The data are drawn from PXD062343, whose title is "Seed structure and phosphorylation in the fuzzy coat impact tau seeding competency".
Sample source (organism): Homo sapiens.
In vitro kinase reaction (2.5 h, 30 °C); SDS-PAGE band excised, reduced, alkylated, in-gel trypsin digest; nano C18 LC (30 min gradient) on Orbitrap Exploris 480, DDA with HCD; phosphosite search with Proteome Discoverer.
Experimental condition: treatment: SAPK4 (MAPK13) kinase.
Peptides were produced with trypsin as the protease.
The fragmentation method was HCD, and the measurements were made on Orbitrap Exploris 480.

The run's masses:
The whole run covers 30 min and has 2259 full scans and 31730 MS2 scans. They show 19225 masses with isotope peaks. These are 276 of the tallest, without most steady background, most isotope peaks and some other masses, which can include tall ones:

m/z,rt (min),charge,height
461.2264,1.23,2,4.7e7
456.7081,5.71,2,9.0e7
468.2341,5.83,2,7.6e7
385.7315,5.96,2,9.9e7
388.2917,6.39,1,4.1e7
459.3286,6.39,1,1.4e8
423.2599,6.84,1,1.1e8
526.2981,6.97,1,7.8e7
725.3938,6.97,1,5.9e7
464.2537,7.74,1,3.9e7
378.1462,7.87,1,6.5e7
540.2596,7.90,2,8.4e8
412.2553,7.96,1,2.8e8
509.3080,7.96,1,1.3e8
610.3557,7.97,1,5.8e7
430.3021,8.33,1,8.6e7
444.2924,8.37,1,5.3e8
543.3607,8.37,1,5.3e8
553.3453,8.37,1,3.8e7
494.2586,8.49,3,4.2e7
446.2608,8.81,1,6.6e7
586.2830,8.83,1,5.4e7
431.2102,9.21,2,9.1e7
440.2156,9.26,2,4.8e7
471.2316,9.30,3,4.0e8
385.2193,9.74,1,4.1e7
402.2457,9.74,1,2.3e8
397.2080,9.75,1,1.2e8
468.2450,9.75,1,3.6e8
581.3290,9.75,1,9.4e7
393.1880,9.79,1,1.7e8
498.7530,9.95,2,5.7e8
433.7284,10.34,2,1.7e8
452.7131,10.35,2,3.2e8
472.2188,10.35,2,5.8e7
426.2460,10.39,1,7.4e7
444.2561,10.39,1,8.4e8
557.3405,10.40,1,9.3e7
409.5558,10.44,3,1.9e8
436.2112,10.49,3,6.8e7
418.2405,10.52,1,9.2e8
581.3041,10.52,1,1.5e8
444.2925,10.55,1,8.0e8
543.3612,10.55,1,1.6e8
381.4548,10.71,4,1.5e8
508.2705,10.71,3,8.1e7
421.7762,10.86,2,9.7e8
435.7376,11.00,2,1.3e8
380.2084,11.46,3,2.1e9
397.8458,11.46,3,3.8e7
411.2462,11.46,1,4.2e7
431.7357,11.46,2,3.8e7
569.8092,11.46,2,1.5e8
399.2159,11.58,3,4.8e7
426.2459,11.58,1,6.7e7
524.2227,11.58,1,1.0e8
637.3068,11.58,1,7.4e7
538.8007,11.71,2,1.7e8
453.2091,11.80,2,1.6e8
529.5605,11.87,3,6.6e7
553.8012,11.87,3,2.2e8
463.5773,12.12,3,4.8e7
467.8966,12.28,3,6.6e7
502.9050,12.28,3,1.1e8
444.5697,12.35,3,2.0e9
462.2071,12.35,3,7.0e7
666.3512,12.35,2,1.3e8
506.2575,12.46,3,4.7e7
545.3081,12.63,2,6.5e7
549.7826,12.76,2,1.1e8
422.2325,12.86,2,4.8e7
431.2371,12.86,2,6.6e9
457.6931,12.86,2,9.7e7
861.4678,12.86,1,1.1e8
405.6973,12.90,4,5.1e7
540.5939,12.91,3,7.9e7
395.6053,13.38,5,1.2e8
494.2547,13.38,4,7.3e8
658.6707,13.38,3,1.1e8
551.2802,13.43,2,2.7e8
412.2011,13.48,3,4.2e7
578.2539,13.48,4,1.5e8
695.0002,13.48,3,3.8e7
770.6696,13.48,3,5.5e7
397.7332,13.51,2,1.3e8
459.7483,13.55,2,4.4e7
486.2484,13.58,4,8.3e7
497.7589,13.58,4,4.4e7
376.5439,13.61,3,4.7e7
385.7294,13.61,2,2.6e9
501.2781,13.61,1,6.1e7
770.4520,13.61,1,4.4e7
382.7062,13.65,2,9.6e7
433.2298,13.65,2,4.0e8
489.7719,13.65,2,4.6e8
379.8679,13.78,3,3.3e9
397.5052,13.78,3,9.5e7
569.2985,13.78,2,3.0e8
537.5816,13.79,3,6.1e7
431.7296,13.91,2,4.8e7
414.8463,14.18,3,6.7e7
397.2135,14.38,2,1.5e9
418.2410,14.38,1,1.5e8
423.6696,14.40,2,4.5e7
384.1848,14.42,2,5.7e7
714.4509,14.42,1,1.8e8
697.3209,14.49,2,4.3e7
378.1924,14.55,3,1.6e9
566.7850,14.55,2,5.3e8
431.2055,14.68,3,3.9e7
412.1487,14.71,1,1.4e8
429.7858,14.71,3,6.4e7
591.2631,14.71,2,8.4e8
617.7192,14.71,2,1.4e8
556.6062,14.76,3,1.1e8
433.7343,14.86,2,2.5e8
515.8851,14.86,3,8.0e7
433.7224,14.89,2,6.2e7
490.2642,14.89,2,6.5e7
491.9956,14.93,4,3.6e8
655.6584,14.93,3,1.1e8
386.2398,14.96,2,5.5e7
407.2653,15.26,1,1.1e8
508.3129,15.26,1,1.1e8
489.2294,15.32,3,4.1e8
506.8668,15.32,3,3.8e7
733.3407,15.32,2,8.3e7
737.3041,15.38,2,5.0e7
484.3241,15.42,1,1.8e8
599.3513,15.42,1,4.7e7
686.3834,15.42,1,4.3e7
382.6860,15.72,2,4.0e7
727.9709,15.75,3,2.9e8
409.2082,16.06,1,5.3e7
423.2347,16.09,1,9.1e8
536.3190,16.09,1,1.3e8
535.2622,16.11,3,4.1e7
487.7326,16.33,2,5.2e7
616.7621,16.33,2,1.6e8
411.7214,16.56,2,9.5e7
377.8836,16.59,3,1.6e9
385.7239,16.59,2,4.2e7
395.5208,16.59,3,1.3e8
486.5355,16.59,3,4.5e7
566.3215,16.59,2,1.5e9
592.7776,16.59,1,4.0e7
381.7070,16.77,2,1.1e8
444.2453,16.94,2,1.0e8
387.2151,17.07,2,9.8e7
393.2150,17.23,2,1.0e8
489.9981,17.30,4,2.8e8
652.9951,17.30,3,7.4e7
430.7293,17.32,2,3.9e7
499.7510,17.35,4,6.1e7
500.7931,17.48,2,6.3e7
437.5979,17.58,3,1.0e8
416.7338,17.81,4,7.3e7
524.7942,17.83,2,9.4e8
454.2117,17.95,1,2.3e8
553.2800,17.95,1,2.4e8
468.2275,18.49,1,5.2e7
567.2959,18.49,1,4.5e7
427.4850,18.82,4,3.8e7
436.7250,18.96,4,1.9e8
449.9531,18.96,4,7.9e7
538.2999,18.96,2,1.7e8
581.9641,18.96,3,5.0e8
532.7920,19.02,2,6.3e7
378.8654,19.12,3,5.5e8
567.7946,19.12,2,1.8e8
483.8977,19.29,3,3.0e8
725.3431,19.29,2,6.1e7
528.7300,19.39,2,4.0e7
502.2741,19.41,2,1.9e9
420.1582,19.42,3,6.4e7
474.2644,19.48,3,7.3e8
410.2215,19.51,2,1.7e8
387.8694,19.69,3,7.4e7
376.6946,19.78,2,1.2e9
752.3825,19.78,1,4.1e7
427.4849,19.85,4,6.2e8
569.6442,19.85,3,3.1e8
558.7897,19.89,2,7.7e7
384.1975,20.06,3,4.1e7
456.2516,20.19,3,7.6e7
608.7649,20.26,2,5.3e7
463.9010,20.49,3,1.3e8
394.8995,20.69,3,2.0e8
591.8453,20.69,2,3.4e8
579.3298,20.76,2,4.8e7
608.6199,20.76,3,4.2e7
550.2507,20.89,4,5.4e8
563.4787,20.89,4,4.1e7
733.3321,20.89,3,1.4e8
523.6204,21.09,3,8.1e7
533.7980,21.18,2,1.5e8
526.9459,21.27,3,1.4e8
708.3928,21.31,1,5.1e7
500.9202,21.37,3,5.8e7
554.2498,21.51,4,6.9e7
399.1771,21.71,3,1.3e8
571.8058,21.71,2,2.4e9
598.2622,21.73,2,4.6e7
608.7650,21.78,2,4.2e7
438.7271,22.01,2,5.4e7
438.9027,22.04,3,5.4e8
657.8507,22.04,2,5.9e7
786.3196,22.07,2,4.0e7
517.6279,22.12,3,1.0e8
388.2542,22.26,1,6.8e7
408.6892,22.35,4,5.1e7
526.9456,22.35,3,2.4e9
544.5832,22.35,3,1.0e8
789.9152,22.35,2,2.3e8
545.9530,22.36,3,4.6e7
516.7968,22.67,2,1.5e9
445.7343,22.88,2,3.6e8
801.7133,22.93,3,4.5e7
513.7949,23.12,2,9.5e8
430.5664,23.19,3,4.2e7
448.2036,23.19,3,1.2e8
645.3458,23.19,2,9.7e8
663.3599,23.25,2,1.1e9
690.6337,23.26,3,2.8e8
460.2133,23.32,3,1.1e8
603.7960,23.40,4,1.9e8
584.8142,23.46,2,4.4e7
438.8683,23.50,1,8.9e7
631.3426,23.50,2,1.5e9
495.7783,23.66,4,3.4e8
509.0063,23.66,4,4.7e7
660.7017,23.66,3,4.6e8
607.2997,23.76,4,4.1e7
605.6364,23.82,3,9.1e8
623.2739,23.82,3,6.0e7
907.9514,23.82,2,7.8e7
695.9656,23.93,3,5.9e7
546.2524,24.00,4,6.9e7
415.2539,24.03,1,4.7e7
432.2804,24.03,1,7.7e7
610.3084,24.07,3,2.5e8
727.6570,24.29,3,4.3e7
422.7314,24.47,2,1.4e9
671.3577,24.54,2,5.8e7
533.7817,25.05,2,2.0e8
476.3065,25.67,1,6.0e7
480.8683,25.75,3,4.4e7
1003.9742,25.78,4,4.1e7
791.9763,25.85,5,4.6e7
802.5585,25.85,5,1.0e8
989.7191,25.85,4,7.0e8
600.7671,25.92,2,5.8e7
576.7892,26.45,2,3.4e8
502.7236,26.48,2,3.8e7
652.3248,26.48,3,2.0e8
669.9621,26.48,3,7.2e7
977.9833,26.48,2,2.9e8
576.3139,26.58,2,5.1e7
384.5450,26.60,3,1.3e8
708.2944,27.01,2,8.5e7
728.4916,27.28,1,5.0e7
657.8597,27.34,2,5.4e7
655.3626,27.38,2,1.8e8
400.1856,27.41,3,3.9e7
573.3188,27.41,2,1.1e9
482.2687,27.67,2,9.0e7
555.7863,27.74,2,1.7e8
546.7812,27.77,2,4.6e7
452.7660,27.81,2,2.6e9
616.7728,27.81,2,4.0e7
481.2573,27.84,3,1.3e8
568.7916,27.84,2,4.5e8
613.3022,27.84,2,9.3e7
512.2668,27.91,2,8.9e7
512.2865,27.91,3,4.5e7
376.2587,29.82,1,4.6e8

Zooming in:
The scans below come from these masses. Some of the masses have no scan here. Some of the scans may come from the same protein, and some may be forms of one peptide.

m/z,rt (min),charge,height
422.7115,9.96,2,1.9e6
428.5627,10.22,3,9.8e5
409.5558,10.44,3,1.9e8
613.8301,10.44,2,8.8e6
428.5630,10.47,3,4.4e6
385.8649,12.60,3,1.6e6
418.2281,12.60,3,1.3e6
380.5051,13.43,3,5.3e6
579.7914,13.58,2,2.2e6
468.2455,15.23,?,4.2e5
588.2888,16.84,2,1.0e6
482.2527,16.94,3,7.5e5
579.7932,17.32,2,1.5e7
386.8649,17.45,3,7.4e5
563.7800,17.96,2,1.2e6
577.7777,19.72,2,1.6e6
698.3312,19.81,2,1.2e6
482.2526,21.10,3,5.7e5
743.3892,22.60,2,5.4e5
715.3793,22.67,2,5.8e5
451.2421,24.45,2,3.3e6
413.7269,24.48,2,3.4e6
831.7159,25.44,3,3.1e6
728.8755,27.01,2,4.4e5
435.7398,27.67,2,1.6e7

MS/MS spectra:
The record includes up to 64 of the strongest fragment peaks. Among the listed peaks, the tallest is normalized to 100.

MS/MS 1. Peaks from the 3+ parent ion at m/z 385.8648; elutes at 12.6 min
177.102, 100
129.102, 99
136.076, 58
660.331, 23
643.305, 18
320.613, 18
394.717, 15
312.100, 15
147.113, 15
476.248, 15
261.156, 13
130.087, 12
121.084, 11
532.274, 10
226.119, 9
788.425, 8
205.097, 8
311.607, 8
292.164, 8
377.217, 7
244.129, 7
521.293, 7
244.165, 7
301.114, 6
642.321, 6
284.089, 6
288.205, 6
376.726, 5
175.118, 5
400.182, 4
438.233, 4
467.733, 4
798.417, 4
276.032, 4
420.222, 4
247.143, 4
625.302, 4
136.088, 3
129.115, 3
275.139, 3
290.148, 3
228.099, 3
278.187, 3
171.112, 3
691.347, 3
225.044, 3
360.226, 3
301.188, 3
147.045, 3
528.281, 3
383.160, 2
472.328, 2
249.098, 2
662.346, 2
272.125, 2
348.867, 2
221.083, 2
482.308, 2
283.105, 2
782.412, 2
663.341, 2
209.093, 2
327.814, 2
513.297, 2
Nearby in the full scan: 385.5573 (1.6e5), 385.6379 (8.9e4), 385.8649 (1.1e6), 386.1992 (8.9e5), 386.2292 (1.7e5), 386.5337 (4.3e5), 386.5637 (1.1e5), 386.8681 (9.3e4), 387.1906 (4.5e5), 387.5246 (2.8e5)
Peak labels:
129.102 → y1-H2O
130.087 → y1-NH3
136.076 → imm(Y)
147.113 → y1
177.102 → a2
205.097 → b2
244.129 → y2-NH3
261.156 → y2
272.125 → internal D[Carbamidomethyl]V
292.164 → internal YK
301.114 → internal QD[Carbamidomethyl]
360.226 → y3
394.717 → y6^2
400.182 → internal QD[Carbamidomethyl]V
420.222 → internal YKQ
467.733 → y7-NH3^2
476.248 → y7^2
528.281 → internal KQD[Carbamidomethyl]V
532.274 → y4
642.321 → y5-H2O
643.305 → y5-NH3
660.331 → y5
788.425 → y6
Possible identities: {"GFYKQD[Carbamidomethyl]VNK": "90%"}
Source protein: Mitogen-activated protein kinase 13 (MAPK13, O15264)

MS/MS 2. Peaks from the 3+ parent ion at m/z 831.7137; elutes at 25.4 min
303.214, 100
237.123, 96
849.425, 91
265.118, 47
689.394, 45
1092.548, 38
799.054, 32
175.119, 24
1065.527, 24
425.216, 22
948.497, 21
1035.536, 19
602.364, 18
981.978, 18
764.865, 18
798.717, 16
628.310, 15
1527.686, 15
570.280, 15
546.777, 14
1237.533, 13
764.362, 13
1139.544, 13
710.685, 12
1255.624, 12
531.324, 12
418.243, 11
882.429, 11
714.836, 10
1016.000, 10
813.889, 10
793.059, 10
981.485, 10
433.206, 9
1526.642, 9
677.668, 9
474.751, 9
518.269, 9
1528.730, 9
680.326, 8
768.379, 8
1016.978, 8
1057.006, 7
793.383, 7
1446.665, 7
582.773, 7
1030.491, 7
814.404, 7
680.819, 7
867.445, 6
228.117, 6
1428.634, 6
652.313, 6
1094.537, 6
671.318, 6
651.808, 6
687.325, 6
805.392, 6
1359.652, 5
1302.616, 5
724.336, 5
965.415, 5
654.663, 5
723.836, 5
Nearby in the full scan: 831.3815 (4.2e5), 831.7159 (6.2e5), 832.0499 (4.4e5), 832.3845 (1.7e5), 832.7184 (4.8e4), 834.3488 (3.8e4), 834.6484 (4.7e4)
Peak labels:
175.119 → y1
237.123 → a2
265.118 → b2
303.214 → y2
418.243 → y3
425.216 → y7^2
433.206 → b4-H3PO4
474.751 → y8^2
518.269 → y9^2
531.324 → y4
546.777 → y10^2
570.280 → b12-H3PO4^2
602.364 → y5
628.310 → y11^2
651.808 → b13-H3PO4^2
652.313 → b13-H3PO4^2 iso1
680.326 → b14-H3PO4^2
689.394 → y6
723.836 → b15-H3PO4^2
724.336 → b15-H3PO4^2 iso1
764.362 → y15^2
764.865 → y15^2 iso1
768.379 → b7-H3PO4
798.717 → precursor-H3PO4^3
799.054 → precursor-H3PO4^3 iso1
805.392 → y16-NH3^2
813.889 → y16^2
849.425 → y7
867.445 → b8-H3PO4
882.429 → y17^2
948.497 → y8
965.415 → b8
981.485 → y19^2
981.978 → y19^2 iso1
1016.000 → y20-H3PO4^2
1035.536 → y9
1065.527 → y21-H3PO4^2
1092.548 → y10
1139.544 → b12-H3PO4
1237.533 → b12
1255.624 → y11
1302.616 → b13-H3PO4
1359.652 → b14-H3PO4
1446.665 → b15-H3PO4
1526.642 → b15-H2O
Possible identities: {"TYVS[Phospho]PTHVGSGAYGSVC[Carbamidomethyl]SAIDKR at M+1": "98%"}
Source protein: Mitogen-activated protein kinase 13 (MAPK13, O15264)

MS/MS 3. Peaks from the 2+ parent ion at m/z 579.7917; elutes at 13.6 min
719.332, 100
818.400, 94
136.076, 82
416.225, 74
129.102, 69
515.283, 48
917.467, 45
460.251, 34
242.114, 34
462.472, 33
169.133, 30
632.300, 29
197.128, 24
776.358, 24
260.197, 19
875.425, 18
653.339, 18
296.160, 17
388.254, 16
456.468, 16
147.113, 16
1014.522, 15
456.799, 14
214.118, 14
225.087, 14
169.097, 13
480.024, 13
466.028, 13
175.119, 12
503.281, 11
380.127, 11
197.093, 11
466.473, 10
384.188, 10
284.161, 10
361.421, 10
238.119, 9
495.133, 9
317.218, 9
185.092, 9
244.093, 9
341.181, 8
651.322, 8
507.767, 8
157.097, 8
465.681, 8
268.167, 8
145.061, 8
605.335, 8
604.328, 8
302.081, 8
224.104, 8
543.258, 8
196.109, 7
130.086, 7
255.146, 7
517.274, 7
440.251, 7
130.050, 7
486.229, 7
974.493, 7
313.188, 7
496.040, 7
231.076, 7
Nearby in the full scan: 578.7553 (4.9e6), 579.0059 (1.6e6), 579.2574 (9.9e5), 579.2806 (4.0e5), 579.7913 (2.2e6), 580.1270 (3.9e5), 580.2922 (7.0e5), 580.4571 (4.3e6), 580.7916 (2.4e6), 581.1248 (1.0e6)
Peak labels:
145.061 → b1
175.119 → y1
214.118 → a2
224.104 → b2-H2O
242.114 → b2
255.146 → y2-NH3
313.188 → a3
341.181 → b3
440.251 → b4
460.251 → y4
507.767 → y10^2
632.300 → y6
719.332 → y7
818.400 → y8
917.467 → y9
1014.522 → y10
Possible identities: {"[Carbamidomethyl]-SPVVSGDTSPR": "80%"}
Source protein: Microtubule-associated protein tau (MAPT, P10636), if the peptide is right

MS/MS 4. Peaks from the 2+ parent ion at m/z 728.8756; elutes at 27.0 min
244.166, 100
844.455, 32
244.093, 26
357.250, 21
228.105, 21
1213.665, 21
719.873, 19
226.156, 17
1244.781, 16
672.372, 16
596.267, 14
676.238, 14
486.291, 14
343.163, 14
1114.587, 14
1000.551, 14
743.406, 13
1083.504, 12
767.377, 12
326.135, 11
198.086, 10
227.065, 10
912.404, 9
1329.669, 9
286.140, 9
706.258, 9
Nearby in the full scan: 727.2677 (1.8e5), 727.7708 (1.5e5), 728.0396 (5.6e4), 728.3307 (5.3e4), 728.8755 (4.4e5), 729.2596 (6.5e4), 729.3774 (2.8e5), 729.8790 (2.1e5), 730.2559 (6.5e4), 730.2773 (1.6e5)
Peak labels:
226.156 → y2-H2O
227.065 → b2-NH3
244.093 → b2
244.166 → y2
326.135 → b3-NH3
343.163 → b3
357.250 → y3
486.291 → y4
596.267 → b5-NH3
672.372 → y5
719.873 → precursor-H2O^2
743.406 → y6
767.377 → b7-H2O
844.455 → y7
1000.551 → y8
1114.587 → y9
1213.665 → y10
Possible identities: {"QDVNK[Formyl]TAWELPK": "90%"}
Source protein: Mitogen-activated protein kinase 13 (MAPK13, O15264)

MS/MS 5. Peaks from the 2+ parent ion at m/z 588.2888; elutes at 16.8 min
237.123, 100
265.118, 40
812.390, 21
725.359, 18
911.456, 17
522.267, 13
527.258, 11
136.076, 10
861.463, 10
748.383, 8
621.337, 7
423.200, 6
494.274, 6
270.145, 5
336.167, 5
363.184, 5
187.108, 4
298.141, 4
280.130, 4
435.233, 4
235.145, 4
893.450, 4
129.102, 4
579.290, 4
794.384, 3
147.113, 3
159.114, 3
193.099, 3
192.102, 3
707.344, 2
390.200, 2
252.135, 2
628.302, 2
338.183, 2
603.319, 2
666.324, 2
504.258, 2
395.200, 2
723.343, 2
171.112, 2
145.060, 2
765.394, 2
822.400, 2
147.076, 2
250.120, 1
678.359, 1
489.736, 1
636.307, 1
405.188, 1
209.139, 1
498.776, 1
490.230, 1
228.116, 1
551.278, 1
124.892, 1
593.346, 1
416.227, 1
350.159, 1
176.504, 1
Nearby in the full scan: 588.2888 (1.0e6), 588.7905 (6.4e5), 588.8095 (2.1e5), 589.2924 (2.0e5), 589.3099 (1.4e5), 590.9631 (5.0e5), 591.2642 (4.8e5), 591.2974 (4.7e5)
Peak labels:
136.076 → imm(Y)
145.060 → internal GS
147.076 → y2
159.114 → internal VS-CO
187.108 → internal VS
237.123 → a2
265.118 → b2
336.167 → internal PTH
338.183 → internal THV
363.184 → y8^2
390.200 → y5
423.200 → internal SPTH
435.233 → internal PTHV
527.258 → y6
579.290 → precursor-H2O^2
628.302 → y7
707.344 → y8-H2O
725.359 → y8
794.384 → y9-H2O
812.390 → y9
893.450 → y10-H2O
911.456 → y10
Possible identities: {"TYVSPTHVGSGA": "99%"}
Source protein: Mitogen-activated protein kinase 13 (MAPK13, O15264)

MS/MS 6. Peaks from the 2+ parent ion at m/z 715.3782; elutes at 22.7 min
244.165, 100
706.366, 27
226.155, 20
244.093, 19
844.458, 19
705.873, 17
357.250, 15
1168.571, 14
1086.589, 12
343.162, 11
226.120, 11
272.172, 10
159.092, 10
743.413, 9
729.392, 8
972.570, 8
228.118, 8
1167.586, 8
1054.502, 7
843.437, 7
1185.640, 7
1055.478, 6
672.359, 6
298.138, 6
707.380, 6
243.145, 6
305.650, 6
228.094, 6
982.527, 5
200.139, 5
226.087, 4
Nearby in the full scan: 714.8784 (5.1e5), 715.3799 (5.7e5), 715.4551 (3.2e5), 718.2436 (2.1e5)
Peak labels:
159.092 → imm(W)
226.155 → y2-H2O
243.145 → internal NK
244.093 → b2
244.165 → y2
343.162 → b3
357.250 → y3
672.359 → y5
705.873 → precursor-H2O^2
706.366 → precursor-NH3^2
743.413 → y6
844.458 → y7
972.570 → y8
1054.502 → b9-H2O
1055.478 → b9-NH3
1086.589 → y9
1167.586 → b10-H2O
1168.571 → b10-NH3
1185.640 → y10
Possible identities: {"QDVNKTAWELPK at M+1": "99%"}
Source protein: Mitogen-activated protein kinase 13 (MAPK13, O15264)

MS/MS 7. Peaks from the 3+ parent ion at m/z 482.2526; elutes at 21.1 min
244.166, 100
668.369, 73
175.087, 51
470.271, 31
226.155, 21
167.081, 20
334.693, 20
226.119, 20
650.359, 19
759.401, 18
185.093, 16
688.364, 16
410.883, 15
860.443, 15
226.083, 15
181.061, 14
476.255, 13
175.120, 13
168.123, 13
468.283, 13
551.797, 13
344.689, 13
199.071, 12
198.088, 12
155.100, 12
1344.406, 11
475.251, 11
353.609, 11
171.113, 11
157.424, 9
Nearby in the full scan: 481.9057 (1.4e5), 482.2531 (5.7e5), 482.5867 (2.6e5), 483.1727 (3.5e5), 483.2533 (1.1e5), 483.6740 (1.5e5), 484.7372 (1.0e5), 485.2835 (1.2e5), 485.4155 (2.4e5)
Peak labels:
226.083 → b2-H2O
226.155 → y2-H2O
244.166 → y2
344.689 → y5^2
468.283 → y4-H2O
476.255 → precursor-H2O^3
551.797 → y9^2
688.364 → y5
759.401 → y6
860.443 → y7
Possible identities: {"QDVNKTAW[Oxidation]ELPK": "40%"}
Source protein: Mitogen-activated protein kinase 13 (MAPK13, O15264), if the peptide is right

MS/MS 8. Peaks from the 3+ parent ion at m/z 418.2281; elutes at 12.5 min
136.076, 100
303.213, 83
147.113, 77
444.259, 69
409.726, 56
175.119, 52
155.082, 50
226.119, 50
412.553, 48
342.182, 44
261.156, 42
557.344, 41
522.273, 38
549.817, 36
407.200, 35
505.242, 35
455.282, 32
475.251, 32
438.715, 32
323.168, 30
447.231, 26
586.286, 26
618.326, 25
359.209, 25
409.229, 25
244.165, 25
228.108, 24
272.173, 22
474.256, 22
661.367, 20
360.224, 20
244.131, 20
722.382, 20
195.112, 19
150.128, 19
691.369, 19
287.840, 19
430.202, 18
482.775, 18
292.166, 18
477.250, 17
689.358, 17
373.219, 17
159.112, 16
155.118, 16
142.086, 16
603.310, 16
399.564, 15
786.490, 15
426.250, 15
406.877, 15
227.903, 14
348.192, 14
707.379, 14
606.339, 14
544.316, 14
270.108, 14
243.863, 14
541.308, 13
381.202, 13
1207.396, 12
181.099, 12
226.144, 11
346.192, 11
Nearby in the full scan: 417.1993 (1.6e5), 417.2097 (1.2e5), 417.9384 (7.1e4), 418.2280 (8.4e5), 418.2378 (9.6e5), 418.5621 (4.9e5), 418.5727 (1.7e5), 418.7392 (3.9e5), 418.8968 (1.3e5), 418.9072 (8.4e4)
Against scan 1, this peptide measures about 97.09 Da heavier. Shared peaks include scan 1's y1, y2 and y3.
Peak labels:
136.076 → imm(Y)
147.113 → y1
155.118 → b1
195.112 → b2-NH3
244.131 → y2-NH3
261.156 → y2
342.182 → b3-NH3
359.209 → b3
360.224 → y3
381.202 → b6-NH3^2
412.553 → precursor-NH3^3
438.715 → b7-NH3^2
447.231 → b7^2
475.251 → y4
505.242 → b4-NH3
522.273 → b4
586.286 → y5-NH3
603.310 → y5
Possible identities: {"[Delta:H(2)C(2)]-KGFYKQDVNK": "90%"}
Source protein: Mitogen-activated protein kinase 13 (MAPK13, O15264)

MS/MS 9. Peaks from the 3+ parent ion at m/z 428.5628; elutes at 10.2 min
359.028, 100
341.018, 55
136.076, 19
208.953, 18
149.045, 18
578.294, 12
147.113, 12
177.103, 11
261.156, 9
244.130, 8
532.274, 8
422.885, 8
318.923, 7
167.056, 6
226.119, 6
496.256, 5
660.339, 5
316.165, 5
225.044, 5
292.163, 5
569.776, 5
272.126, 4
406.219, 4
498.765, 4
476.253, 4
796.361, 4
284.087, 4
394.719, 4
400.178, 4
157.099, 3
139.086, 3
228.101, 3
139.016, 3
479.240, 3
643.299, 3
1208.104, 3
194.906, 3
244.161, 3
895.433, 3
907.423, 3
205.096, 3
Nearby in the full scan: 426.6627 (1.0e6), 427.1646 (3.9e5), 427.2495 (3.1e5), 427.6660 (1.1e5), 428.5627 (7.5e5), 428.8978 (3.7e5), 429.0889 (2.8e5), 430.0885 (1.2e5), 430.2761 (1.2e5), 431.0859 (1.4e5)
Relative to scan 1, the neutral mass is about 128.09 Da heavier. Recurring here: that scan's y1, y2, y4, y5, y6^2 and y7^2.
Peak labels:
136.076 → imm(Y)
147.113 → y1
244.130 → y2-NH3
261.156 → y2
316.165 → b3-NH3
394.719 → y6^2
422.885 → precursor-NH3^3
476.253 → y7^2
496.256 → b4
532.274 → y4
569.776 → y9-NH3^2
578.294 → y9^2
660.339 → y5
Possible identities: {"KGFYKQD[Carbamidomethyl]VNK": "75%"}
Source protein: Mitogen-activated protein kinase 13 (MAPK13, O15264), if the peptide is right

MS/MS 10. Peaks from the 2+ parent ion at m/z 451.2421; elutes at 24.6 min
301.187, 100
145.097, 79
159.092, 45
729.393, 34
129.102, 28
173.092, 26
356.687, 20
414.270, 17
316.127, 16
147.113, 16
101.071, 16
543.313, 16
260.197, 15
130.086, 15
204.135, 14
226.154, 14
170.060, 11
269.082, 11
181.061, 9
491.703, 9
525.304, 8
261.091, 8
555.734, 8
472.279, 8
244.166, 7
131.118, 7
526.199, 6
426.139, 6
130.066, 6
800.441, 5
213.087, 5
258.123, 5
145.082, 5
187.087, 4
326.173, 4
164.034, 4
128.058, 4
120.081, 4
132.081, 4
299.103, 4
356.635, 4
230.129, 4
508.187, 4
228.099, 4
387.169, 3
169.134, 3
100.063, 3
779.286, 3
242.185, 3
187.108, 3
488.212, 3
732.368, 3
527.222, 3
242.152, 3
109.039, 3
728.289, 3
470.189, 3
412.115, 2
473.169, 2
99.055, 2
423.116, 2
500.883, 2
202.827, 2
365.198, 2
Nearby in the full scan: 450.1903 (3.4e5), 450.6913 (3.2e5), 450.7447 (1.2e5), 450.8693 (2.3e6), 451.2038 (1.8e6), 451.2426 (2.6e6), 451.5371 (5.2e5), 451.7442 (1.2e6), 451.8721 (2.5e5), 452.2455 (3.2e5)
Peak labels: none
Possible identities: unassigned

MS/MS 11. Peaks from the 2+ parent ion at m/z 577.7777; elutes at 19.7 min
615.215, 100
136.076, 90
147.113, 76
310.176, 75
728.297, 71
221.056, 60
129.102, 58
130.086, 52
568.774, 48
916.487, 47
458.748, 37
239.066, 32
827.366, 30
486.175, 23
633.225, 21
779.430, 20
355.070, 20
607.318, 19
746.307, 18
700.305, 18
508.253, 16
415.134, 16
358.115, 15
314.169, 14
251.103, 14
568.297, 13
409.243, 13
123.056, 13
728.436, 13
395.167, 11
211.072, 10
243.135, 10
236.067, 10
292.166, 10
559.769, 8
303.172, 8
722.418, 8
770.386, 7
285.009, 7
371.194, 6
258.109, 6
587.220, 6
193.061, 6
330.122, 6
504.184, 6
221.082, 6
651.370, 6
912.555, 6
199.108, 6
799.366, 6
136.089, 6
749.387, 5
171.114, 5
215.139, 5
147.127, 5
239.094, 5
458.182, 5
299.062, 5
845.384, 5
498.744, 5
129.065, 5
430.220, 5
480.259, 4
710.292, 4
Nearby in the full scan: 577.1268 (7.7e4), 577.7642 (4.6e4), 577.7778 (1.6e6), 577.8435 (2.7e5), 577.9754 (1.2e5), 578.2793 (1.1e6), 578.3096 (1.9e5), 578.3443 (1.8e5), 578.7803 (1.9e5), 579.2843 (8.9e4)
Peak labels:
129.065 → internal GA
129.102 → y1-H2O
130.086 → y1-NH3
136.076 → imm(Y)
147.113 → y1
211.072 → a2
215.139 → internal EI-CO
221.056 → b2-H2O
239.066 → b2
243.135 → internal EI
258.109 → internal GAE
292.166 → y2-H2O
310.176 → y2
314.169 → internal AEI
358.115 → b3-H2O
371.194 → internal GAEI
395.167 → internal HGAE
409.243 → y3
415.134 → b4-H2O
458.748 → y8^2
486.175 → b5-H2O
504.184 → b5
568.774 → precursor-H2O^2
615.215 → b6-H2O
633.225 → b6
651.370 → y5
722.418 → y6
728.297 → b7-H2O
746.307 → b7
779.430 → y7
827.366 → b8-H2O
845.384 → b8
916.487 → y8
Possible identities: {"TDHGAEIVYK with a sodium ion in place of a proton (+21.982 Da); the site is not settled": "90%"}
Source protein: Microtubule-associated protein tau (MAPT, P10636)

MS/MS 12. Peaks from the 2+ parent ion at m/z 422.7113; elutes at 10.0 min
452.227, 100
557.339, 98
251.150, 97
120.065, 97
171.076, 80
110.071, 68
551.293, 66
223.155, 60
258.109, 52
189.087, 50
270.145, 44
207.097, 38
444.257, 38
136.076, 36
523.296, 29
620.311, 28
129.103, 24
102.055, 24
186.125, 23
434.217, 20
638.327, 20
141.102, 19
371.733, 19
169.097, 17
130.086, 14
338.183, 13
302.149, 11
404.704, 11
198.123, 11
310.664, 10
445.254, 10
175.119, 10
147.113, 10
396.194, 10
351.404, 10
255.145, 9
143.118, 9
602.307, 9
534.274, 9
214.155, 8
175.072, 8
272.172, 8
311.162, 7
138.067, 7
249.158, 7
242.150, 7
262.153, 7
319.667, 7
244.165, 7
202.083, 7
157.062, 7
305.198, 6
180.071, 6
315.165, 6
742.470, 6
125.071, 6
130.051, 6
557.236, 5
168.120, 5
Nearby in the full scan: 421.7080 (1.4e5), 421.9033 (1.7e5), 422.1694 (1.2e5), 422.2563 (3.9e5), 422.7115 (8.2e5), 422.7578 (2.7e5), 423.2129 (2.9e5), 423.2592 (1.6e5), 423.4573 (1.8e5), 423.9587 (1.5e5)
Peak labels:
102.055 → y1-H2O
110.071 → imm(H)
120.065 → y1
157.062 → internal SS-H2O
175.072 → internal SS
189.087 → y2-H2O
202.083 → internal SN
207.097 → y2
223.155 → a2
251.150 → b2
310.664 → b6-H2O^2
315.165 → internal LSN
319.667 → b6^2
338.183 → b3
434.217 → b4-H2O
452.227 → b4
523.296 → a5
534.274 → b5-NH3
551.293 → b5
620.311 → b6-H2O
638.327 → b6
Possible identities: {"HLSNVSST": "99%"}
Source protein: Microtubule-associated protein tau (MAPT, P10636)

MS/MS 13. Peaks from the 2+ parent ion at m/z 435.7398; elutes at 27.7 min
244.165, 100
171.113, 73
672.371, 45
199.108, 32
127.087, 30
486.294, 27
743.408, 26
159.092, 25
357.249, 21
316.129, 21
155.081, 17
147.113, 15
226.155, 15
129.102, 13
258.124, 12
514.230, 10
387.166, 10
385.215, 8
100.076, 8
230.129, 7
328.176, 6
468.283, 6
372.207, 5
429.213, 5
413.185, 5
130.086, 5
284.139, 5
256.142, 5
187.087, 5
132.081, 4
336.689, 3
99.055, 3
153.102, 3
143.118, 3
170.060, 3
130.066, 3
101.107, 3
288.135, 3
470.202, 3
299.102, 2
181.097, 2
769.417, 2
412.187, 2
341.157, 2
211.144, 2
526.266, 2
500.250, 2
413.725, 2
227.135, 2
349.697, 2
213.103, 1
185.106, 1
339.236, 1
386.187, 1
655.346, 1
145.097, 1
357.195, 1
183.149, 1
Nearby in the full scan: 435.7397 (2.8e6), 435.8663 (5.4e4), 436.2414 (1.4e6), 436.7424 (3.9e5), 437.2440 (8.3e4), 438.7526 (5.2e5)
Against scan 4, this peptide measures about 586.27 Da lighter. Recurring here: scan 4's y2, y3, y4, y5 and y6.
Peak labels:
100.076 → a1
101.107 → imm(K)
129.102 → y1-H2O
130.086 → y1-NH3
147.113 → y1
159.092 → imm(W)
171.113 → a2
181.097 → b2-H2O
183.149 → internal LP-CO
199.108 → b2
211.144 → internal LP
226.155 → y2-H2O
230.129 → internal AW-CO
244.165 → y2
258.124 → internal AW
288.135 → internal WE-CO
316.129 → internal WE
328.176 → y5-NH3^2
336.689 → y5^2
339.236 → y3-H2O
357.195 → a3
357.249 → y3
372.207 → y6^2
387.166 → internal AWE
429.213 → internal WEL
468.283 → y4-H2O
486.294 → y4
500.250 → internal AWEL
514.230 → b4
526.266 → internal WELP
655.346 → y5-NH3
672.371 → y5
743.408 → y6
Possible identities: {"[Delta:H(2)C(2)]-TAWELPK": "85%"}
Source protein: Mitogen-activated protein kinase 13 (MAPK13, O15264)

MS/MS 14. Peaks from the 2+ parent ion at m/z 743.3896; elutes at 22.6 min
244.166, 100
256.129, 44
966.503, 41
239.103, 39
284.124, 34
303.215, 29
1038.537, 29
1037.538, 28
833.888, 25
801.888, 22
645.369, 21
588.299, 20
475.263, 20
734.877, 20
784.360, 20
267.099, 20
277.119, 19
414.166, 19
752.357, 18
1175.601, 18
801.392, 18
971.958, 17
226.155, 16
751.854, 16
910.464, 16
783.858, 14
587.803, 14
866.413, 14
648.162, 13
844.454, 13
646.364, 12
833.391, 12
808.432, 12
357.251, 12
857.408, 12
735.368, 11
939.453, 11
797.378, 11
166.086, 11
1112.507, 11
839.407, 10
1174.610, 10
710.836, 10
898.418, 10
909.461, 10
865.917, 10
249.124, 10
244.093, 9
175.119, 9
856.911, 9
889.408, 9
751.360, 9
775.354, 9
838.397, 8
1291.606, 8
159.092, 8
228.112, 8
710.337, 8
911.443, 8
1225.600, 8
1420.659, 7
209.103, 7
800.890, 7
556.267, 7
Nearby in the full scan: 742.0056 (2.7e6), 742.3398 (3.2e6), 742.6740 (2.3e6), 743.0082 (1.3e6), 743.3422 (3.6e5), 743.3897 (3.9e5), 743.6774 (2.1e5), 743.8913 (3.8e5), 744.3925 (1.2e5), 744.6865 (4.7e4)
Peak labels:
159.092 → imm(W)
226.155 → y2-H2O
244.093 → b2
244.166 → y2
357.251 → y3
556.267 → b9-H2O^2
734.877 → precursor-NH3^2
797.378 → b7-NH3
844.454 → y7
1112.507 → b9-NH3
1225.600 → b10-NH3
Possible identities: {"QDVNK[Carbamidomethyl]TAWELPK": "35%"}
Source protein: Mitogen-activated protein kinase 13 (MAPK13, O15264), if the peptide is right

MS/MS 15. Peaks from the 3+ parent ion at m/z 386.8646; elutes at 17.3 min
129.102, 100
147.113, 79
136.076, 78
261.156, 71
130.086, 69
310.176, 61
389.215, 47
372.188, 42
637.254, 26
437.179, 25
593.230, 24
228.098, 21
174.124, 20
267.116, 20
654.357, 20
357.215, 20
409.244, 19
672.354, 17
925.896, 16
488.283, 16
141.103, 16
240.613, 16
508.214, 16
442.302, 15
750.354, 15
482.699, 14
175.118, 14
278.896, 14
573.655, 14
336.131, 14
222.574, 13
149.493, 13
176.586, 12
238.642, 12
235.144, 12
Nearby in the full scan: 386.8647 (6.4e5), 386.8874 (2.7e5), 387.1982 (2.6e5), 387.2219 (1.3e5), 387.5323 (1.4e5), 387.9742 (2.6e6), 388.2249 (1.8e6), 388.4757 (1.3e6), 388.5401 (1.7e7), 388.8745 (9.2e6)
Compared with scan 11, the neutral mass is about 4.03 Da heavier. Recurring here: scan 11's y1, y2 and y3. Moved by the same mass: scan 11's b5 to 508.214, b6 to 637.254, b7 to 750.354.
Peak labels:
129.102 → y1-H2O
130.086 → y1-NH3
136.076 → imm(Y)
147.113 → y1
310.176 → y2
409.244 → y3
437.179 → b4
508.214 → b5
637.254 → b6
750.354 → b7
Possible identities: {"[Delta:H(2)C(2)]-TDHGAEIVYK": "75%"}
Source protein: Microtubule-associated protein tau (MAPT, P10636), if the peptide is right

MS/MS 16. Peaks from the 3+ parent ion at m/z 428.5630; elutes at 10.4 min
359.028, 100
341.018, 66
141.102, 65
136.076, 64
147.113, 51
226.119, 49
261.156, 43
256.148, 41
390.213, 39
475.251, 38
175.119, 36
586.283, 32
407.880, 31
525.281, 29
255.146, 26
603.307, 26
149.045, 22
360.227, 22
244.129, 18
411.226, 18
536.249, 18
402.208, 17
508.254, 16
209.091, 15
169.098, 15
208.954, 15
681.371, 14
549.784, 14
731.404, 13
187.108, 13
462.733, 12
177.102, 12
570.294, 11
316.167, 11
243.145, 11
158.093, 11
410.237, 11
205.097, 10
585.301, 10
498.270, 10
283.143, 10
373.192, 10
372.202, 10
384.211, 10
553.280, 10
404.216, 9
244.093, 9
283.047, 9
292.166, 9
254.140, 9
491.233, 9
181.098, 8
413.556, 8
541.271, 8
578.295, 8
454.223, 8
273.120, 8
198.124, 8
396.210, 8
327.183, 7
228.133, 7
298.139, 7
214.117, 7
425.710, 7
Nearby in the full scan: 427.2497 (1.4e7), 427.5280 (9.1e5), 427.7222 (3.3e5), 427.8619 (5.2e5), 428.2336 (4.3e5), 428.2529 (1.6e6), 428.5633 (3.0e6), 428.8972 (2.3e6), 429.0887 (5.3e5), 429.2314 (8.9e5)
Compared with scan 8, this peptide measures about 31.00 Da heavier. Shared peaks include that scan's y1, y2, y3, y4 and y5. Shifted by that mass, divided by the ion's charge: that scan's b3 to 390.213, b4 to 553.280, b7^2 to 462.733.
Peak labels:
136.076 → imm(Y)
147.113 → y1
177.102 → internal GF-CO
205.097 → internal GF
214.117 → internal VN
226.119 → b2-NH3
243.145 → b2
244.093 → internal QD
244.129 → y2-NH3
261.156 → y2
292.166 → internal YK
360.227 → y3
372.202 → b3-H2O
390.213 → b3
396.210 → b6-H2O^2
454.223 → b7-NH3^2
462.733 → b7^2
475.251 → y4
525.281 → a4
536.249 → b4-NH3
541.271 → y9-NH3^2
549.784 → y9^2
553.280 → b4
585.301 → y5-H2O
586.283 → y5-NH3
603.307 → y5
681.371 → b5
731.404 → y6
Possible identities: {"[Carbamidomethyl]-KGFYKQDVNK": "60%", "K[Carbamidomethyl]GFYKQDVNK": "15%"}
Too few site-determining ions to place the modification firmly.
Source protein: Mitogen-activated protein kinase 13 (MAPK13, O15264), if the peptide is right

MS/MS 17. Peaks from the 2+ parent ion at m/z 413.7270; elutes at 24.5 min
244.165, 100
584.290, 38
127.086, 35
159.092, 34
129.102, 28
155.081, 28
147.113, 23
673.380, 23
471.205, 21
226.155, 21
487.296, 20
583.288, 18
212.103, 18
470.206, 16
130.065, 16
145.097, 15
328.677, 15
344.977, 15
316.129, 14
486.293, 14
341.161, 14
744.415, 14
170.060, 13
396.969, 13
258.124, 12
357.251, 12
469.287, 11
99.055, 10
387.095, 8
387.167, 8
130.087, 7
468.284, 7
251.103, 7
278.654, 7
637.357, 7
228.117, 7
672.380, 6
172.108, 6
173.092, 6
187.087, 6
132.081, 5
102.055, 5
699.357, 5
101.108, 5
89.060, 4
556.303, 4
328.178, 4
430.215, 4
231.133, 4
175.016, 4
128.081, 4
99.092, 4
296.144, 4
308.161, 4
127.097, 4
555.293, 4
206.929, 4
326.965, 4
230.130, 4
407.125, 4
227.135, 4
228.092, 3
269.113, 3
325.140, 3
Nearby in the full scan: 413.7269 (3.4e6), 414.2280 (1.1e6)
Compared with scan 13, this peptide measures about 44.03 Da lighter. Recurring here: scan 13's y1, y2, y3, y4 and y5. Shifted by that mass: that scan's b2 to 155.081, b4 to 470.206.
Peak labels:
101.108 → imm(K)
102.055 → imm(E)
127.086 → a2
129.102 → y1-H2O
130.087 → y1-NH3
147.113 → y1
155.081 → b2
159.092 → imm(W)
226.155 → y2-H2O
230.130 → internal AW-CO
244.165 → y2
258.124 → internal AW
316.129 → internal WE
328.178 → y5-NH3^2
341.161 → b3
357.251 → y3
387.167 → internal AWE
468.284 → y4-H2O
470.206 → b4
486.293 → y4
555.293 → a5
583.288 → b5
672.380 → y5
Possible identities: {"T[Dehydrated]AWELPK": "80%"}
Source protein: Mitogen-activated protein kinase 13 (MAPK13, O15264), if the peptide is right

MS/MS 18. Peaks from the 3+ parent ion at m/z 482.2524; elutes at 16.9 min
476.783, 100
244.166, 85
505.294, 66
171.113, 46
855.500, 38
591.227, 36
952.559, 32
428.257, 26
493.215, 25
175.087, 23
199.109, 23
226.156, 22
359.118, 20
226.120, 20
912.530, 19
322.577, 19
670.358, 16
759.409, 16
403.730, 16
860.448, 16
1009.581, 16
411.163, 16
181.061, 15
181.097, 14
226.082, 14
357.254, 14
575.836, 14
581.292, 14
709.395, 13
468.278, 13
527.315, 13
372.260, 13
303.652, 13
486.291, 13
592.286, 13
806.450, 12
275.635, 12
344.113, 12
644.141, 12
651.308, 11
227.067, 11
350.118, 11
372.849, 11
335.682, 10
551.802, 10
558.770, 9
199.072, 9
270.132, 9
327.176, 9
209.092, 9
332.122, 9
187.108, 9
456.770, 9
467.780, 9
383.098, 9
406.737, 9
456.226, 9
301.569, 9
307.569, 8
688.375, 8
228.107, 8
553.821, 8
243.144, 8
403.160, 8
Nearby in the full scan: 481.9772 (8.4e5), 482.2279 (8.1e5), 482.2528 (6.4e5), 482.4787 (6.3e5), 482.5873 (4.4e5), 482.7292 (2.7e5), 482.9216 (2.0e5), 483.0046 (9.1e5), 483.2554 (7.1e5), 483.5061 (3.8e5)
Against scan 4, the neutral mass is about 12.00 Da lighter. Recurring here: scan 4's y2, y3 and y4.
Peak labels:
226.082 → b2-H2O
226.156 → y2-H2O
227.067 → b2-NH3
244.166 → y2
335.682 → y5-H2O^2
357.254 → y3
468.278 → y4-H2O
486.291 → y4
551.802 → y9^2
592.286 → b10-H2O^2
670.358 → y5-H2O
688.375 → y5
759.409 → y6
860.448 → y7
Possible identities: {"QDVNKTAW[Oxidation]ELPK": "90%"}
Source protein: Mitogen-activated protein kinase 13 (MAPK13, O15264)

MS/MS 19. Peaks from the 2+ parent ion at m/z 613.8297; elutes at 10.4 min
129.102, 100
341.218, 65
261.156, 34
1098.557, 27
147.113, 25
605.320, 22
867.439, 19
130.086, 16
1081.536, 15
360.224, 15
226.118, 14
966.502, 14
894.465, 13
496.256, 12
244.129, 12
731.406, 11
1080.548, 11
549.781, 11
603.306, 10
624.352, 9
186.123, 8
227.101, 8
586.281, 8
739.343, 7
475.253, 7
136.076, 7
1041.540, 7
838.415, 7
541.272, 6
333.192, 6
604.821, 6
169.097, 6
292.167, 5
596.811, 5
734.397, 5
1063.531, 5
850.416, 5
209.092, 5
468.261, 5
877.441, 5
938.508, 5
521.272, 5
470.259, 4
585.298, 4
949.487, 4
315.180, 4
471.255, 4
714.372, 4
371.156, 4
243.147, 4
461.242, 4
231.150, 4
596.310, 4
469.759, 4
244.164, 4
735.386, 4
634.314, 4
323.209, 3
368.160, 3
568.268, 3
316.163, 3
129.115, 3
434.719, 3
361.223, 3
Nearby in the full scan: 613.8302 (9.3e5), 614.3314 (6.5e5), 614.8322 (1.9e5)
Compared with scan 8, the neutral mass is about 26.02 Da lighter. The peaks in common include scan 8's y1, y2, y3, y4 and y5. Shifted by that mass: scan 8's b3 to 333.192, b4 to 496.256.
Peak labels:
129.102 → y1-H2O
130.086 → y1-NH3
136.076 → imm(Y)
147.113 → y1
169.097 → b2-NH3
186.123 → b2
243.147 → y2-H2O
244.129 → y2-NH3
261.156 → y2
292.167 → internal YK
315.180 → b3-H2O
316.163 → b3-NH3
333.192 → b3
360.224 → y3
368.160 → internal GFY
468.261 → a4
471.255 → internal KQDV
475.253 → y4
496.256 → b4
521.272 → y8^2
541.272 → y9-NH3^2
549.781 → y9^2
585.298 → y5-H2O
586.281 → y5-NH3
603.306 → y5
604.821 → precursor-H2O^2
605.320 → precursor-NH3^2
624.352 → b5
714.372 → y6-NH3
731.406 → y6
734.397 → b6-H2O
735.386 → b6-NH3
850.416 → b7-NH3
867.439 → b7
877.441 → y7-NH3
894.465 → y7
938.508 → a8
949.487 → b8-NH3
966.502 → b8
1041.540 → y8
1063.531 → b9-NH3
1080.548 → b9
1081.536 → y9-NH3
1098.557 → y9
Possible identities: {"KGFYKQDVNK": "99%"}
Source protein: Mitogen-activated protein kinase 13 (MAPK13, O15264)

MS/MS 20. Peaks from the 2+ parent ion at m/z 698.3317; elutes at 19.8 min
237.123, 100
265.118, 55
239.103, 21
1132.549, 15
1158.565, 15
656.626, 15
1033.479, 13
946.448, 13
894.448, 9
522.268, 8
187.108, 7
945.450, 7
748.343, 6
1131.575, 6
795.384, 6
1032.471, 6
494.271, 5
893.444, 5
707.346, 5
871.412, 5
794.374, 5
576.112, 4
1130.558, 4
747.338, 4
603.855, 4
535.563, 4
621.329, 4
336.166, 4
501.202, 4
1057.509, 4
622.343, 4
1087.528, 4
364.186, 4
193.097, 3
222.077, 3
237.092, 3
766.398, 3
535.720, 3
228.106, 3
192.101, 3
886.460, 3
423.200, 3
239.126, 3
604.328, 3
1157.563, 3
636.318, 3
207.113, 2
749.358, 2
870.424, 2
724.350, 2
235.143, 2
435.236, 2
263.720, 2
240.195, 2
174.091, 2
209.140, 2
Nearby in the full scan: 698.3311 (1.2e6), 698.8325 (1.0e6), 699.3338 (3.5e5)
Against scan 5, this peptide measures about 220.09 Da heavier. The peaks in common include that scan's b2. Shifted by that mass: that scan's y6 to 747.338 (y8 here), y8 to 945.450 (y10 here), y9 to 1032.471 (y11 here).
Peak labels:
187.108 → internal VS
237.123 → a2
239.103 → y2
265.118 → b2
336.166 → internal PTH
364.186 → b3
423.200 → internal SPTH
435.236 → internal PTHV
747.338 → y8
945.450 → y10
1032.471 → y11
1157.563 → b12
Possible identities: {"TYVSPTHVGSGAYG": "55%"}
Source protein: Mitogen-activated protein kinase 13 (MAPK13, O15264), if the peptide is right

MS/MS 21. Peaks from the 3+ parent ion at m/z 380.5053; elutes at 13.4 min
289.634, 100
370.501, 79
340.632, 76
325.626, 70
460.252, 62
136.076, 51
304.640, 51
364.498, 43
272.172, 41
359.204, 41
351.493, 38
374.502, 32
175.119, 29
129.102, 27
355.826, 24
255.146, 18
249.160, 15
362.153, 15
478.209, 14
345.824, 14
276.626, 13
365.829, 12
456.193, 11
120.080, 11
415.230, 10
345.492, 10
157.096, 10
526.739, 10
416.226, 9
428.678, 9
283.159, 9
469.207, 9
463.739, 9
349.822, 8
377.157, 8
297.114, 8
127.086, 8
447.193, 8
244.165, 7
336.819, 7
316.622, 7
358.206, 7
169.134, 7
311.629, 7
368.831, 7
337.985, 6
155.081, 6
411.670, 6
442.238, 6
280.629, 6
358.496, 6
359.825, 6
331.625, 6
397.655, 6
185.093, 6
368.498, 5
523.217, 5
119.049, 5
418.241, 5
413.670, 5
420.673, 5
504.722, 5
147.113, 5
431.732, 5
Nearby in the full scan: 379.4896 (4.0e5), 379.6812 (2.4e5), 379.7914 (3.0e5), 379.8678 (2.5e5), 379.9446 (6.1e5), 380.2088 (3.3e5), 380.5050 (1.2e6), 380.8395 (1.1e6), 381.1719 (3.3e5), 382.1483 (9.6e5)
Peak labels:
157.096 → a2
175.119 → y1
185.093 → b2
255.146 → y2-NH3
272.172 → y2
351.493 → y10^3
359.204 → y3
374.502 → precursor-H2O^3
428.678 → y8^2
442.238 → y4-H2O
460.252 → y4
469.207 → y9-H2O^2
478.209 → y9^2
526.739 → y10^2
Possible identities: {"SPVVSGDTSPR and a calcium ion in place of two protons (+37.947 Da), position not fixed by the fragments": "90%"}
Source protein: Microtubule-associated protein tau (MAPT, P10636)

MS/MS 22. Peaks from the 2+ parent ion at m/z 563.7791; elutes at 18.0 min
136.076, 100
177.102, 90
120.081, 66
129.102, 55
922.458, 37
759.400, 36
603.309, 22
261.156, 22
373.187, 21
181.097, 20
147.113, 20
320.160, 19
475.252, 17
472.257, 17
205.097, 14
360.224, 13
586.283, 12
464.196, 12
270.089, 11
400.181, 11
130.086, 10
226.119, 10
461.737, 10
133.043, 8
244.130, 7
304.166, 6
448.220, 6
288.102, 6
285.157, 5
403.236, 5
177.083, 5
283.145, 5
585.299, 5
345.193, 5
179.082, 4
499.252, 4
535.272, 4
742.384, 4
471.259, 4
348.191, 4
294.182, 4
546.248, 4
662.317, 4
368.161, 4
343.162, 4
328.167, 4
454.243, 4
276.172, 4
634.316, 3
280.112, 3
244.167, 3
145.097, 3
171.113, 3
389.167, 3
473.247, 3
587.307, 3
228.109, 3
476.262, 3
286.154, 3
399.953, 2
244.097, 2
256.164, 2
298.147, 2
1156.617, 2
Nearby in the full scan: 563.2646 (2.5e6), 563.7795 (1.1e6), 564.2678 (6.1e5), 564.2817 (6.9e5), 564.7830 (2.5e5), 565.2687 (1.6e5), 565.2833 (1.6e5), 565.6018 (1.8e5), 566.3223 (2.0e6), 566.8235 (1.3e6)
Against scan 1, this peptide measures about 29.03 Da lighter. Shared peaks include that scan's b2, y1, y2 and y3. Shifted by that mass, divided by the ion's charge: scan 1's y6 to 759.400, y7^2 to 461.737.
Peak labels:
120.081 → imm(F)
129.102 → y1-H2O
130.086 → y1-NH3
136.076 → imm(Y)
147.113 → y1
177.102 → a2
205.097 → b2
244.130 → y2-NH3
261.156 → y2
285.157 → internal K[Formyl]Q
320.160 → internal YK[Formyl]
343.162 → internal QDV
360.224 → y3
368.161 → b3
400.181 → internal K[Formyl]QD
448.220 → internal YK[Formyl]Q
461.737 → y7^2
475.252 → y4
499.252 → internal K[Formyl]QDV
535.272 → y8^2
585.299 → y5-H2O
586.283 → y5-NH3
603.309 → y5
759.400 → y6
922.458 → y7
Possible identities: {"GFYK[Formyl]QDVNK": "90%"}
Source protein: Mitogen-activated protein kinase 13 (MAPK13, O15264)

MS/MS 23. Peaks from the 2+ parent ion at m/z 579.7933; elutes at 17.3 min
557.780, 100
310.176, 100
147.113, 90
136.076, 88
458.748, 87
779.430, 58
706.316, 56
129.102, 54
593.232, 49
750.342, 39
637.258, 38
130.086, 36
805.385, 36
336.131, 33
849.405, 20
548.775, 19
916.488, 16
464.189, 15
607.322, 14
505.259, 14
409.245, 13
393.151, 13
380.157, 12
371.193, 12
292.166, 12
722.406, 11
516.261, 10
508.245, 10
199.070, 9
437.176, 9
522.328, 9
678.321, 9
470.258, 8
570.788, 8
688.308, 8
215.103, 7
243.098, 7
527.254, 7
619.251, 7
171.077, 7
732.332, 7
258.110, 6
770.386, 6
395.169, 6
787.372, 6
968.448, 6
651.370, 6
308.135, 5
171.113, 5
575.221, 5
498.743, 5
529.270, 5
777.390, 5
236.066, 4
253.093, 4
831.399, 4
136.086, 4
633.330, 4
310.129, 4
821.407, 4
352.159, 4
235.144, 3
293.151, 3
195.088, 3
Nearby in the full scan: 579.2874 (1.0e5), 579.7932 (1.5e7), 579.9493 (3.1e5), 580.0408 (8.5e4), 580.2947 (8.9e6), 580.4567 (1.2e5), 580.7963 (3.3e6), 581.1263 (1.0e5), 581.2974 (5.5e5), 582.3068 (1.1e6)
Relative to scan 11, this peptide measures about 4.03 Da heavier. Shared peaks include that scan's y1, y2, y3, y5, y6, y7, y8 and y8^2. Shifted by that mass: scan 11's b2 to 243.098, b6 to 637.258, b7 to 750.342, b8 to 849.405.
Peak labels:
129.102 → y1-H2O
130.086 → y1-NH3
136.076 → imm(Y)
147.113 → y1
195.088 → internal HG
215.103 → a2
243.098 → b2
253.093 → internal DH
258.110 → internal GAE
292.166 → y2-H2O
293.151 → y2-NH3
310.129 → b6-H2O^2
310.176 → y2
352.159 → a3
371.193 → internal GAEI
380.157 → b3
395.169 → internal HGAE
409.245 → y3
437.176 → b4
458.748 → y8^2
516.261 → y9^2
522.328 → y4
570.788 → precursor-H2O^2
619.251 → b6-H2O
637.258 → b6
651.370 → y5
722.406 → y6
732.332 → b7-H2O
750.342 → b7
779.430 → y7
831.399 → b8-H2O
849.405 → b8
916.488 → y8
Possible identities: {"[Delta:H(2)C(2)]-TDHGAEIVYK": "85%"}
Source protein: Microtubule-associated protein tau (MAPT, P10636)

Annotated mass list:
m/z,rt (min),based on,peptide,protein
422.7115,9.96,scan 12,HLSNVSST,MAPT
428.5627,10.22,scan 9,KGFYKQD[Carbamidomethyl]VNK (uncertain),"MAPK13, if the peptide is right"
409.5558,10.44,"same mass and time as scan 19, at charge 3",KGFYKQDVNK,MAPK13
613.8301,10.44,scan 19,KGFYKQDVNK,MAPK13
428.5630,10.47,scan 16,[Carbamidomethyl]-KGFYKQDVNK (uncertain),"MAPK13, if the peptide is right"
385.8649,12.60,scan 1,GFYKQD[Carbamidomethyl]VNK,MAPK13
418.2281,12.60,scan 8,[Delta:H(2)C(2)]-KGFYKQDVNK,MAPK13
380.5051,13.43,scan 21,"SPVVSGDTSPR plus a calcium ion in place of two protons (+37.947 Da), site not determined",MAPT
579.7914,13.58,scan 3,[Carbamidomethyl]-SPVVSGDTSPR (uncertain),"MAPT, if the peptide is right"
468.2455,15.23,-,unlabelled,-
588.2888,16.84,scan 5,TYVSPTHVGSGA,MAPK13
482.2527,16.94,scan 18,QDVNKTAW[Oxidation]ELPK,MAPK13
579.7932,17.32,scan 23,[Delta:H(2)C(2)]-TDHGAEIVYK,MAPT
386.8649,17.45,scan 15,[Delta:H(2)C(2)]-TDHGAEIVYK (uncertain),"MAPT, if the peptide is right"
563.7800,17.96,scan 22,GFYK[Formyl]QDVNK,MAPK13
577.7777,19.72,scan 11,TDHGAEIVYK with a sodium ion in place of a proton (+21.982 Da) (unlocalised),MAPT
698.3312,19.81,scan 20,TYVSPTHVGSGAYG (uncertain),"MAPK13, if the peptide is right"
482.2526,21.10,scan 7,QDVNKTAW[Oxidation]ELPK (only a guess),"MAPK13, if the peptide is right"
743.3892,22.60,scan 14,QDVNK[Carbamidomethyl]TAWELPK (only a guess),"MAPK13, if the peptide is right"
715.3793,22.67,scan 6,QDVNKTAWELPK at M+1,MAPK13
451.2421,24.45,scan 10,unlabelled,-
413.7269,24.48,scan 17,T[Dehydrated]AWELPK (uncertain),"MAPK13, if the peptide is right"
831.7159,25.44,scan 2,TYVS[Phospho]PTHVGSGAYGSVC[Carbamidomethyl]SAIDKR at M+1,MAPK13
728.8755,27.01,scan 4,QDVNK[Formyl]TAWELPK,MAPK13
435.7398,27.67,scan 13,[Delta:H(2)C(2)]-TAWELPK,MAPK13

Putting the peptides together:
- Scans 1, 2, 4, 5, 6, 8, 13, 18, 19 and 22: 6 peptides of Mitogen-activated protein kinase 13 (MAPK13, O15264). These scans cover residues 7-46 of its 365 residues. Scans 7, 9, 14, 16, 17 and 20 may belong here too.
- Scans 11, 12, 21 and 23: 3 peptides of Microtubule-associated protein tau (MAPT, P10636). These scans cover residues 703-731 of its 758 residues. Scans 3 and 15 may belong here too.